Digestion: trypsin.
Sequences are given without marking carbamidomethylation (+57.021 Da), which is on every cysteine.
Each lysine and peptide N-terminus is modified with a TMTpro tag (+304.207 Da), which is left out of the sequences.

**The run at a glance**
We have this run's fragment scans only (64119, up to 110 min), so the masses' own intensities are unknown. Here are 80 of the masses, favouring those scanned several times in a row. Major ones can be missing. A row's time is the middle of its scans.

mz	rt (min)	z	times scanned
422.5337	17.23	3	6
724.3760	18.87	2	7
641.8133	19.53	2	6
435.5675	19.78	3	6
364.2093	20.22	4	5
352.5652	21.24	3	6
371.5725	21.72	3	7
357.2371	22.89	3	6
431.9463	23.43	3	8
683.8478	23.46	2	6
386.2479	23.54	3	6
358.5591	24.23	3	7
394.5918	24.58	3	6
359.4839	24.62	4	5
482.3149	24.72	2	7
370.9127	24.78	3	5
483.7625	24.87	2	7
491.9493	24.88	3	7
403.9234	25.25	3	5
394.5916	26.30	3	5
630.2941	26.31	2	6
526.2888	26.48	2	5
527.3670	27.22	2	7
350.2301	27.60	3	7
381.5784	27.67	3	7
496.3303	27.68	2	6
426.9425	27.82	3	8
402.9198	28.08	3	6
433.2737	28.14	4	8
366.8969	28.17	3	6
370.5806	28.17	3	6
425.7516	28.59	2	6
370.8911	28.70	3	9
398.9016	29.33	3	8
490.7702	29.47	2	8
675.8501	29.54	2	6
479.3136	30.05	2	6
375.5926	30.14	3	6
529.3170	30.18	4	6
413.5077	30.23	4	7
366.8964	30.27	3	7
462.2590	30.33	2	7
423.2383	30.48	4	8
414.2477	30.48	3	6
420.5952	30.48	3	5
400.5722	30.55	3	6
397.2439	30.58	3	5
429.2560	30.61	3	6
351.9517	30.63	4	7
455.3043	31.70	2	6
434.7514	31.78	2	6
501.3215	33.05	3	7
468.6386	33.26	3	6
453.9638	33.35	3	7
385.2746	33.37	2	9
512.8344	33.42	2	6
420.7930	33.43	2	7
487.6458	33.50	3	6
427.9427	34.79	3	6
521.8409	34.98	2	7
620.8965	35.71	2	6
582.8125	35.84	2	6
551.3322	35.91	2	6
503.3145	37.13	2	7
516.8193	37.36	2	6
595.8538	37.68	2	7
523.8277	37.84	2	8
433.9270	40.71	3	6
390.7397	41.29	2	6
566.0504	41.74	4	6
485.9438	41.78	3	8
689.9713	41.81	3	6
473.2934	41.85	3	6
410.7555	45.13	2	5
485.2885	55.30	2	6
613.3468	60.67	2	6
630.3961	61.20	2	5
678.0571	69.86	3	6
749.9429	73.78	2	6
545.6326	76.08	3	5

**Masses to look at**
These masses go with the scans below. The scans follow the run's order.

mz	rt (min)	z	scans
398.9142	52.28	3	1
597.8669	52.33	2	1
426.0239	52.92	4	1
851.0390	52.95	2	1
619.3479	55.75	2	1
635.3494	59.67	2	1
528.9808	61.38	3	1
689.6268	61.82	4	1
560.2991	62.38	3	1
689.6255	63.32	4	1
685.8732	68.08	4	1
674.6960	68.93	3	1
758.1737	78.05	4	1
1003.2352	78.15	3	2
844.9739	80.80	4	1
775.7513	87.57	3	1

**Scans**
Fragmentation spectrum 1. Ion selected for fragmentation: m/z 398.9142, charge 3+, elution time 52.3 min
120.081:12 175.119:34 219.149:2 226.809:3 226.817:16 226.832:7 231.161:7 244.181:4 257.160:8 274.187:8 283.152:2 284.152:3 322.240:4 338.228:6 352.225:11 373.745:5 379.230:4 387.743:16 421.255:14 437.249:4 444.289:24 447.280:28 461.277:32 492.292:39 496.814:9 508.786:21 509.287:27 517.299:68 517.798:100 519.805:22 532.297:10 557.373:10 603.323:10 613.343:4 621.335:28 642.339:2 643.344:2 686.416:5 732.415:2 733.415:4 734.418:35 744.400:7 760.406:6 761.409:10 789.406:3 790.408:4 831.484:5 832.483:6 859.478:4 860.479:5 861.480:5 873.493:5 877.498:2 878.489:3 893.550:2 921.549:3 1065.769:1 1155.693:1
Proposed peptide: RLEAFVR (prob. 99%)
Explained peaks: y4 (492.292), y6 (734.418), y1 (175.119), b5(2+) (461.277), y5 (621.335), b4(2+) (387.743), y3 (421.255), F immonium (120.081), b3(2+) (352.225), b2-17 (557.373), y5-18 (603.323), y2-17 (257.160), y2 (274.187), b1(2+) (231.161), b3-17 (686.416), b4-17(2+) (379.230), b5 (921.549), a5 (893.550)

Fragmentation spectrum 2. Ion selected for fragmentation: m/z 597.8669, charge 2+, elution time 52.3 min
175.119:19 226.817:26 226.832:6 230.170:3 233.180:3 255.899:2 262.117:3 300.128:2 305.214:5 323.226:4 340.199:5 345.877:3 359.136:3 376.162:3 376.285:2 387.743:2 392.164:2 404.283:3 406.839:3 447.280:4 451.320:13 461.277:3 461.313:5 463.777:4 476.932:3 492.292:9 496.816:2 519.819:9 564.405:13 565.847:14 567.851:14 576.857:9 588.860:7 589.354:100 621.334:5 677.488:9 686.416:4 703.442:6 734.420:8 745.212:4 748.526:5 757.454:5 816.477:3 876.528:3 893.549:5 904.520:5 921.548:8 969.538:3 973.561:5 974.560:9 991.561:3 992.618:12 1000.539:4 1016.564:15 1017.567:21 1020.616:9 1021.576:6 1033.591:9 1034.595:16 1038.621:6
Same neutral mass as scan 1, in a different charge state and at about the same time. Recurring here: scan 1's b4(2+), b5, b5(2+), y1, y4, y5 and y6.
Proposed peptide: RLEAFVR (prob. 98%)
Explained peaks: parent-17(2+) (589.354), y1 (175.119), a6 (992.618), y4 (492.292), b6 (1020.616), y6 (734.420), b5 (921.548), parent-18(2+) (588.860), b3 (703.442), b4-17 (757.454), b5-17 (904.520), cleaved tag (305.214), b1 (461.313), a5 (893.549), y5 (621.334), b3-17 (686.416), b5(2+) (461.277), b4(2+) (387.743)

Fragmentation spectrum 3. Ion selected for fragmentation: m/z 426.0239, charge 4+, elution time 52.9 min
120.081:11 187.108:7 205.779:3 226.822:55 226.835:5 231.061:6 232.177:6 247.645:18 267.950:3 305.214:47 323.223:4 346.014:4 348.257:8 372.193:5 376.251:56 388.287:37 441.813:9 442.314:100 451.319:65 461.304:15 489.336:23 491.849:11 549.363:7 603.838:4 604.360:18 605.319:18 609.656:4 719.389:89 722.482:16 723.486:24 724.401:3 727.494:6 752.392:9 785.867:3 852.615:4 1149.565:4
Proposed peptide: ALDDVKK (prob. 99%)
Explained peaks: y2(2+) (442.314), b4 (719.389), y1 (451.319), b1 (376.251), cleaved tag (305.214), b2 (489.336), b3 (604.360), y3(2+) (491.849), a1 (348.257), y4(2+) (549.363), internal DD (231.061)

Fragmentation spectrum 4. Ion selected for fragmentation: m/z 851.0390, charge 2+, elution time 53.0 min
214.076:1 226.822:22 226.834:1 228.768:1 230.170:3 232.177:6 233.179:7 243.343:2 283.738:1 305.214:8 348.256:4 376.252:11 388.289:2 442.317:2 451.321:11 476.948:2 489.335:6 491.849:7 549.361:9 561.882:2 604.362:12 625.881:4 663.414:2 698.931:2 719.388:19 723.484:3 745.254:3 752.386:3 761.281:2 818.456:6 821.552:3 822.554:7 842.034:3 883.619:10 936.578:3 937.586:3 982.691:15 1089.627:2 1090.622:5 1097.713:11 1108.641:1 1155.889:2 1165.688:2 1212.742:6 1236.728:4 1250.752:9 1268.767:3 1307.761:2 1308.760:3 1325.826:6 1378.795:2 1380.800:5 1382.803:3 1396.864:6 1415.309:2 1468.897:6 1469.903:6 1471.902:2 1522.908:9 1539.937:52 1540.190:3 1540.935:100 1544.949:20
The same neutral mass as scan 3, at another charge and at about the same time. Shared peaks include scan 3's b1, b2, b3, b4, y1 and y4(2+).
Proposed peptide: ALDDVKK (prob. 99%)
Explained peaks: b4 (719.388), y3 (982.691), b3 (604.362), y4 (1097.713), b1 (376.252), y1 (451.321), y2 (883.619), b6 (1250.752), y4(2+) (549.361), cleaved tag (305.214), y6 (1325.826), b5 (818.456), b2 (489.335), y5 (1212.742), b6(2+) (625.881), a1 (348.256), parent-18(2+) (842.034), y6(2+) (663.414)

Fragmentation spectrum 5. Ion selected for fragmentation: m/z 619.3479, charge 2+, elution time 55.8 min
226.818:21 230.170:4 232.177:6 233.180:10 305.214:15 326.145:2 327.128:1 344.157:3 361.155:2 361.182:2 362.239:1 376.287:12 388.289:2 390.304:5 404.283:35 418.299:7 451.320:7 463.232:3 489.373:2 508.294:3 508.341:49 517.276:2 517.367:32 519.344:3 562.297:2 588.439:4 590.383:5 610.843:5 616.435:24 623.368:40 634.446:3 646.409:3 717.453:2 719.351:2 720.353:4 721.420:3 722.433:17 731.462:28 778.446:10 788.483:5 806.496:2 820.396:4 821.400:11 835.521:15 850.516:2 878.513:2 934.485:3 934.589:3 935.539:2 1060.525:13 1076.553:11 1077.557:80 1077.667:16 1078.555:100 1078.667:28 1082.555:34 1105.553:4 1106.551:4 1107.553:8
Proposed peptide: LTAMGVGER (prob. 90%)
Explained peaks: cleaved tag (305.214), b5 (778.446), b1 (418.299), a1 (390.304), b3 (590.383), y8 (820.396), b2 (519.344), b4 (721.420), y3-17 (344.157), y7 (719.351), y5 (517.276), y3 (361.182)

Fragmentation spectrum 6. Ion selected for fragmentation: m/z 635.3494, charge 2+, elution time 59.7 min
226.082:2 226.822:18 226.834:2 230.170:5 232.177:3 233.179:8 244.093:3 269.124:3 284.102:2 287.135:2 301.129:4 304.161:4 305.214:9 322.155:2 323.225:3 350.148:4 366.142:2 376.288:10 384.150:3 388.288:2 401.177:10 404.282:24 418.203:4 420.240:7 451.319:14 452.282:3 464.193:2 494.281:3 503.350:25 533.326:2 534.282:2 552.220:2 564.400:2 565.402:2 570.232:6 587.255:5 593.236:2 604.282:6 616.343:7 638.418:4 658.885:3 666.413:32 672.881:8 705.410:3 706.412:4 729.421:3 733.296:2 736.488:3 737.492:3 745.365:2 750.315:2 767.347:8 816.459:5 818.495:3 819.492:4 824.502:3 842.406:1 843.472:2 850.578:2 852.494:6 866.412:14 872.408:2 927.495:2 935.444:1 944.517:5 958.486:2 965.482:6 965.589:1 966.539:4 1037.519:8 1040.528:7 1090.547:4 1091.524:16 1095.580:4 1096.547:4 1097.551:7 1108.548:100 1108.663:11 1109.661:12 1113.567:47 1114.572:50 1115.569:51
Proposed peptide: VVYWNER (prob. 99%)
Explained peaks: b3 (666.413), b2 (503.350), b1 (404.282), y6 (866.412), y3-17 (401.177), a1 (376.288), cleaved tag (305.214), y5 (767.347), y4 (604.282), b4 (852.494), y4-17 (587.255), y2 (304.161), b5 (966.539), b6 (1095.580), y3 (418.203), a3 (638.418), a4 (824.502), y5-17 (750.315), internal YWN (464.193), y2-17 (287.135), internal YWNE (593.236)

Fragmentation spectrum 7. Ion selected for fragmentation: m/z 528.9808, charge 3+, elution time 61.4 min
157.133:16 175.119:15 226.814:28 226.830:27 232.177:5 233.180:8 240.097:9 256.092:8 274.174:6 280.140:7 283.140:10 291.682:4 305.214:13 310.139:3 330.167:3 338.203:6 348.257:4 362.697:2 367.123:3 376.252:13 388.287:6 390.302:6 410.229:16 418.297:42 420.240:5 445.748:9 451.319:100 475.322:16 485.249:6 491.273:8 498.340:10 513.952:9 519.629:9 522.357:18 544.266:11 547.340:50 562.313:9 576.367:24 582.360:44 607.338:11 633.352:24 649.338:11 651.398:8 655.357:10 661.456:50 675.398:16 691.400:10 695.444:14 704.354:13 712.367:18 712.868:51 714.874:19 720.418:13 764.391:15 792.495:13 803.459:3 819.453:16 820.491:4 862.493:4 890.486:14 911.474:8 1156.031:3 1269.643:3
Proposed peptide: no confident match

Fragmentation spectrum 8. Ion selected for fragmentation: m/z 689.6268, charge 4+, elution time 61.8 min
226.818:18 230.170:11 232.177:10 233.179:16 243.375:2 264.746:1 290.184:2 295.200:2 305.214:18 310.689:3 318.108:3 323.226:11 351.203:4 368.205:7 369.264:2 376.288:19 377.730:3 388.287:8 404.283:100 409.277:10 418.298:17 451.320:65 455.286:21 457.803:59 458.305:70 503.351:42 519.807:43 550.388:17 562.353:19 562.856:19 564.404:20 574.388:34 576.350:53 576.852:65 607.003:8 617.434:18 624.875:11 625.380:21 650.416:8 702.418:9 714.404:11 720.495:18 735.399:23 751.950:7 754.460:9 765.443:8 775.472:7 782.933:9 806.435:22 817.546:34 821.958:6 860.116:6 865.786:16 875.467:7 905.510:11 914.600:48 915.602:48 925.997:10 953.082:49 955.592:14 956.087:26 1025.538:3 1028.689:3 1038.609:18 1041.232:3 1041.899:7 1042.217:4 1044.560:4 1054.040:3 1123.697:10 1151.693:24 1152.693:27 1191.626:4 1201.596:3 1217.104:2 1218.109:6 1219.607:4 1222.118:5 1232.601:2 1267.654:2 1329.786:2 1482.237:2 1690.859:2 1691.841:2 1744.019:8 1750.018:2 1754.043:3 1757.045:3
Proposed peptide: LW(ox)DAVTGQHDKDDQAK (prob. 40%)
Explained peaks: y1 (451.320), b3 (735.399), b4 (806.435), cleaved tag (305.214), b1 (418.298), y7(2+) (714.404), b5 (905.510), y11(2+) (925.997), y8(2+) (782.933), y3 (650.416), y4 (765.443), y10(2+) (875.467), b8 (1191.626)

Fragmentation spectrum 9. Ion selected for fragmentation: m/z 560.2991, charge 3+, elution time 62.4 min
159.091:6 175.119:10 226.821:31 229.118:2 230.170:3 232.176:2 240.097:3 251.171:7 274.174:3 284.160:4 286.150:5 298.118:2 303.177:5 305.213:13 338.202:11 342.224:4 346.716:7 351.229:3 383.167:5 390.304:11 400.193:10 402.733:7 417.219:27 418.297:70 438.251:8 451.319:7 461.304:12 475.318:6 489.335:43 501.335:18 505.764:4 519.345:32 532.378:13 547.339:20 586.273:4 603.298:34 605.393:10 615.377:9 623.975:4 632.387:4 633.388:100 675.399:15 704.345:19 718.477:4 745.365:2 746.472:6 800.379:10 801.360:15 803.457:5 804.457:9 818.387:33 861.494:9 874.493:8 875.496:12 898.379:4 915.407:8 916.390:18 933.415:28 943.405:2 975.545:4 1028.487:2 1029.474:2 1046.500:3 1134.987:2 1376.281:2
Proposed peptide: LTNIDNTWNQR (prob. 99%)
Explained peaks: b3 (633.388), b1 (418.297), y4 (603.298), y6 (818.387), b2 (519.345), y7 (933.415), y3 (417.219), y5 (704.345), y7-17 (916.390), b2-18 (501.335), y6-17 (801.360), cleaved tag (305.213), a1 (390.304), y3-17 (400.193), a3 (605.393), y1 (175.119), y6-18 (800.379), b3-18 (615.377), b5 (861.494), y7-18 (915.407), W immonium (159.091), b4 (746.472), y2 (303.177), y2-17 (286.150), y4-17 (586.273), a4 (718.477), b6 (975.545), y8 (1046.500), y8-18 (1028.487), internal ID (229.118), y8-17 (1029.474)

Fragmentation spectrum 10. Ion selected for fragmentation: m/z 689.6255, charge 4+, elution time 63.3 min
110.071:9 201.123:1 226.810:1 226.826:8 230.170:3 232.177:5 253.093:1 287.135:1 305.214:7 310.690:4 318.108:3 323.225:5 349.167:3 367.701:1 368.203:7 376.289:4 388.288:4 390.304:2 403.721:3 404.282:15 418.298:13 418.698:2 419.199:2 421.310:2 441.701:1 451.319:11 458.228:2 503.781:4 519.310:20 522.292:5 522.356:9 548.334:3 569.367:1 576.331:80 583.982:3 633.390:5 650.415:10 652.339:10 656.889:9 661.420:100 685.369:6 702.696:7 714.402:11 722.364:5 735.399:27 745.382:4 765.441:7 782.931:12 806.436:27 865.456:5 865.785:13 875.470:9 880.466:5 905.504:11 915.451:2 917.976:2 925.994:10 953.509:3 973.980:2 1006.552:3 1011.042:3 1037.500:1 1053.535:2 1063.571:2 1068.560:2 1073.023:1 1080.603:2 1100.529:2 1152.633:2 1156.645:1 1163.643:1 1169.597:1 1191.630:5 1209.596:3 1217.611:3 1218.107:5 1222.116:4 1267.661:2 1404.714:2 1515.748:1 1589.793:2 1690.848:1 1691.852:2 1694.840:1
Proposed peptide: LW(ox)DAVTGQHDKDDQAK (prob. 90%)
Explained peaks: b4 (806.436), b3 (735.399), b1 (418.298), y8(2+) (782.931), b5 (905.504), y7(2+) (714.402), y1 (451.319), y3 (650.415), y11(2+) (925.994), y10(2+) (875.470), H immonium (110.071), y6(2+) (656.889), y2 (522.356), cleaved tag (305.214), b13(3+) (702.696), y4 (765.441), parent-17(4+) (685.369), y5 (880.466), y8(3+) (522.292), b8 (1191.630), b10(2+) (722.364), y3-17 (633.390), b14(3+) (745.382), b6 (1006.552), y10(3+) (583.982), y13(2+) (1011.042), a1 (390.304), b7 (1063.571), y14(2+) (1068.560), b13(2+) (1053.535), a8 (1163.643), internal TGQ (287.135), y15(2+) (1169.597)

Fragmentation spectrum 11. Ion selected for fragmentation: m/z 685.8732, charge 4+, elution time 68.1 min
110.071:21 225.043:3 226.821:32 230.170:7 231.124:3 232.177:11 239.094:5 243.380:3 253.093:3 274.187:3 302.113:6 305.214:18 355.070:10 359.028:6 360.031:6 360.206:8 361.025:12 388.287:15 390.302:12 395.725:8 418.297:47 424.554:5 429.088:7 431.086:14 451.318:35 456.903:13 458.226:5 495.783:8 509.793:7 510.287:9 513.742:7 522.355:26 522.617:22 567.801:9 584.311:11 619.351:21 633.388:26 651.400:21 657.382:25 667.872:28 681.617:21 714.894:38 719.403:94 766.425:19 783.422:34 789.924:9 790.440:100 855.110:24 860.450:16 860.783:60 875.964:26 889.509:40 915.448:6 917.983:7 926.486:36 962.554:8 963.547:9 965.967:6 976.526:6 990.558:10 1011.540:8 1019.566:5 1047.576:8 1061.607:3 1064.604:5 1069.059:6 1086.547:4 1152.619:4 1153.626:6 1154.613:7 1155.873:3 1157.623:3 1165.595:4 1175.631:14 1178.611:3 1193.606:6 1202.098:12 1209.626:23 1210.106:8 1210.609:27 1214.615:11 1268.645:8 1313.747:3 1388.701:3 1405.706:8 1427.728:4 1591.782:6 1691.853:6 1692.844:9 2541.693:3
Relative to scan 10, the neutral mass is about 15.01 Da lighter. The peaks in common include scan 10's b1, y1 and y2.
Proposed peptide: LWDAVTGQHDKDDQ(deam)AK (prob. 99%)
Explained peaks: b4 (790.440), b3 (719.403), b1 (418.297), b5 (889.509), y7(2+) (714.894), y11(2+) (926.486), y1 (451.318), y8(2+) (783.422), y3-18 (633.388), y2 (522.355), y10(2+) (875.964), y6(2+) (657.382), y8(3+) (522.617), H immonium (110.071), parent-17(4+) (681.617), y3 (651.400), y4 (766.425), cleaved tag (305.214), b8 (1175.631), a1 (390.302), y10(3+) (584.311), b6 (990.558), a6 (962.554), y13(2+) (1011.540), b7 (1047.576), y14(2+) (1069.059), internal WD (302.113), b10 (1427.728), b8-18 (1157.623), y6 (1313.747), internal HD (253.093)

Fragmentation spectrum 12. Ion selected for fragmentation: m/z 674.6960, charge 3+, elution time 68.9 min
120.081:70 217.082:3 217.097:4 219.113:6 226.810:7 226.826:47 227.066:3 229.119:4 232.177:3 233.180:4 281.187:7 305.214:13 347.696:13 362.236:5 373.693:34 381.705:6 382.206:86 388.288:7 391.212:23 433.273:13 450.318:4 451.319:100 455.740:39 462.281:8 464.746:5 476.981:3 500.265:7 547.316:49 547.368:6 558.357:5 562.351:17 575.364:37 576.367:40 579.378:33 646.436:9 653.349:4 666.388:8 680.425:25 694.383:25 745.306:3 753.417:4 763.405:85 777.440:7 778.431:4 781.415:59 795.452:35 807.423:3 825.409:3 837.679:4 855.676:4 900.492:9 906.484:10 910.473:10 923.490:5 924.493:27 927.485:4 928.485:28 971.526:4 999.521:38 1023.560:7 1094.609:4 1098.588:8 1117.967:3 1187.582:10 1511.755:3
Proposed peptide: GANFSFAVEDTQK (prob. 99%)
Explained peaks: y1 (451.319), b5-18 (763.405), F immonium (120.081), b5 (781.415), b3 (547.316), b7 (999.521), y4 (795.452), y2 (579.378), b6 (928.485), y5 (924.493), y3 (680.425), b4 (694.383), y2-17 (562.351), cleaved tag (305.214), b2 (433.273), y5-18 (906.484), b6-18 (910.473), a6 (900.492), b8 (1098.588), a4 (666.388), y6 (1023.560), y4-18 (777.440), internal FA (219.113), b1 (362.236), y7 (1094.609), y4-17 (778.431), internal VE (229.119), a7 (971.526), a5 (753.417), internal DT (217.082)

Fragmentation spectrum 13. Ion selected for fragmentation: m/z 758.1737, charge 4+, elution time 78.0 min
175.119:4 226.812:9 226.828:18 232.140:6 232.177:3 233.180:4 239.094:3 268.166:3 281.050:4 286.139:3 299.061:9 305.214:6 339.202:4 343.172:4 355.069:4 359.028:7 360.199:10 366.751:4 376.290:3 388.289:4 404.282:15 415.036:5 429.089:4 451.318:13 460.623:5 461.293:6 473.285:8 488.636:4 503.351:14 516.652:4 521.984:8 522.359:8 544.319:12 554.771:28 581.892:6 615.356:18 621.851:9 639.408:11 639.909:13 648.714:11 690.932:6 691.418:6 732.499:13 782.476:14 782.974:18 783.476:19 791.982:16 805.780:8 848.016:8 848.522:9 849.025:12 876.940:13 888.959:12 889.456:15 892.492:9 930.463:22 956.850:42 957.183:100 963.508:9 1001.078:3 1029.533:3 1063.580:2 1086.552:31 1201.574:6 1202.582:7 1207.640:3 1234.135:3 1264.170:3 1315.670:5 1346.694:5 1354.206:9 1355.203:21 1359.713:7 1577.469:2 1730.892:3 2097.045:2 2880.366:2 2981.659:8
Proposed peptide: VVINKDTTTIIDGVGEEAAIQGR with a sodium ion in place of a proton (+21.982 Da); the site is not settled (prob. 90%)
Explained peaks: y11 (1086.552), y9 (930.463), y6 (615.356), b1 (404.282), b2 (503.351), y5 (544.319), y3 (360.199), y4 (473.285), y12 iso1 (1202.582), cleaved tag (305.214), b5(2+) (581.892), y12 (1201.574), y2 (232.140), y3-17 (343.172), y1 (175.119), y10 (1029.533), b13(2+) (1001.078), y17 (1730.892), a1 (376.290), y21(2+) (1264.170), internal IDG (286.139)

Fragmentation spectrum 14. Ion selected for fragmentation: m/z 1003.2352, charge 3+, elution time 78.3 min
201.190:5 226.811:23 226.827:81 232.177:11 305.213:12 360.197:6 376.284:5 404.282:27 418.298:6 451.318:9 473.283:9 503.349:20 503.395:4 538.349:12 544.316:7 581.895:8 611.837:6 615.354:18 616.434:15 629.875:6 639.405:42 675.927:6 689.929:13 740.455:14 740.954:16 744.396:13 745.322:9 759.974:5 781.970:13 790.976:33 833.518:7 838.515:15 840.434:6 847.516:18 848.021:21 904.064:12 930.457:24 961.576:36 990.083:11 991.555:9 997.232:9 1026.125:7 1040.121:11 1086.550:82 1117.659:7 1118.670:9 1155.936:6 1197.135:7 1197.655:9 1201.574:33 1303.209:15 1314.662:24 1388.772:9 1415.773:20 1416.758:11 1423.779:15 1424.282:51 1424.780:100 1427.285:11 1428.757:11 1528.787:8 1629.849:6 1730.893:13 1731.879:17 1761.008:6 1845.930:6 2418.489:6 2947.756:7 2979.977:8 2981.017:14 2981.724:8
Relative to scan 13, this peptide measures about 21.98 Da lighter. The peaks in common include that scan's y3, y4, y5, y6, y9, y11, y12 and y17. Moved by the same mass, divided by the ion's charge: that scan's b13(2+) to 990.083.
Proposed peptide: VVINKDTTTIIDGVGEEAAIQGR (prob. 99%)
Explained peaks: y11 (1086.550), b6(2+) (639.405), b12(2+) (961.576), y12 (1201.574), b9(2+) (790.976), b1 (404.282), y13 (1314.662), y9 (930.457), b10(2+) iso1 (848.021), b2 (503.349), b10(2+) (847.516), y6 (615.354), b8(2+) iso1 (740.954), b3 (616.434), b10-18(2+) (838.515), b8(2+) (740.455), b9-18(2+) (781.970), y17 (1730.893), b7(2+) (689.929), y7 (744.396), b11(2+) (904.064), cleaved tag (305.213), b13(2+) (990.083), y4 (473.283), parent-18(3+) (997.232), b21(2+) (1388.772), b5(2+) (581.895), y15 (1528.787), y5 (544.316), y18 (1845.930), y3 (360.197), y16 (1629.849), a1 (376.284)

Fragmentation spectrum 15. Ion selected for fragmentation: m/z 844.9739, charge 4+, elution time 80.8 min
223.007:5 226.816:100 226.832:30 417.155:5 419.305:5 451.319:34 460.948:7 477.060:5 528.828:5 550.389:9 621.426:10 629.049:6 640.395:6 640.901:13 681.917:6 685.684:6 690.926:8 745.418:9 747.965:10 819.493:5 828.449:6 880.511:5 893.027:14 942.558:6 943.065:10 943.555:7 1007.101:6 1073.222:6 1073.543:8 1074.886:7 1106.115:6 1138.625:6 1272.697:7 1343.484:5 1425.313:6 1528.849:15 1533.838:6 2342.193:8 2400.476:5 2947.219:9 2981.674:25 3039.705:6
Proposed peptide: TDQKVVTLSGFVESQAQAEEAVK (prob. 90%)
Explained peaks: y1 (451.319), b11(2+) (893.027), y3 (621.426), b12(2+) iso1 (943.065), y2 (550.389), b7(2+) (690.926), b6(2+) (640.395), b7-18(2+) (681.917), b15-17(2+) (1106.115), b12(2+) (942.558), b10(2+) (819.493)

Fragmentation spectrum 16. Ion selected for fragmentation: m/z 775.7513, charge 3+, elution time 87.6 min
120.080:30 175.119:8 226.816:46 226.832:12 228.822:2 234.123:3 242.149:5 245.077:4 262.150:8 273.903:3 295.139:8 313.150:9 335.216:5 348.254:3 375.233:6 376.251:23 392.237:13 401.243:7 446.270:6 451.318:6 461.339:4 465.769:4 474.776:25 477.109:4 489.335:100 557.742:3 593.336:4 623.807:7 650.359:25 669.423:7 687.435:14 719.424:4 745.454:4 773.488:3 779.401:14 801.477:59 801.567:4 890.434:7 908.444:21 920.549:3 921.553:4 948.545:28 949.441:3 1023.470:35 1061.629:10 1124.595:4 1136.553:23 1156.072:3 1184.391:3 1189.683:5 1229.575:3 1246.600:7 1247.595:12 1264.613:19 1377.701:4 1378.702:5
Proposed peptide: AIPTNFIQIDEEGFALSR (prob. 99%)
Explained peaks: b2 (489.335), b5 (801.477), y9 (1023.470), F immonium (120.080), b6 (948.545), y6 (650.359), b1 (376.251), y10 (1136.553), y8 (908.444), y11 (1264.613), y7 (779.401), b4 (687.435), y11-17 (1247.595), b7 (1061.629), internal PTN (313.150), y2 (262.150), internal PTN-18 (295.139), y1 (175.119), y11-18 (1246.600), b4-18 (669.423), y8-18 (890.434), y11-18(2+) (623.807), y3 (375.233), y4 (446.270), internal IQ (242.149), b8 (1189.683), y12 iso1 (1378.702), y12 (1377.701), a2 (461.339), y5 (593.336), internal DE (245.077), a6 (920.549), a1 (348.254)

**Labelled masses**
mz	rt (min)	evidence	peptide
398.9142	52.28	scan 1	RLEAFVR
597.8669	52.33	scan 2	RLEAFVR
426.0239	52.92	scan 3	ALDDVKK
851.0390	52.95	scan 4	ALDDVKK
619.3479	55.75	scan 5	LTAMGVGER
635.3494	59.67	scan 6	VVYWNER
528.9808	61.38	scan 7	unlabelled
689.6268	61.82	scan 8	LW(ox)DAVTGQHDKDDQAK (only a guess)
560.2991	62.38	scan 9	LTNIDNTWNQR
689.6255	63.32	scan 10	LW(ox)DAVTGQHDKDDQAK
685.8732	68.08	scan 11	LWDAVTGQHDKDDQ(deam)AK
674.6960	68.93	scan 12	GANFSFAVEDTQK
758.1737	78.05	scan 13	VVINKDTTTIIDGVGEEAAIQGR with a sodium ion in place of a proton (+21.982 Da) (unlocalised)
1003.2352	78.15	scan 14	VVINKDTTTIIDGVGEEAAIQGR
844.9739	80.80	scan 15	TDQKVVTLSGFVESQAQAEEAVK
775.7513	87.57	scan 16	AIPTNFIQIDEEGFALSR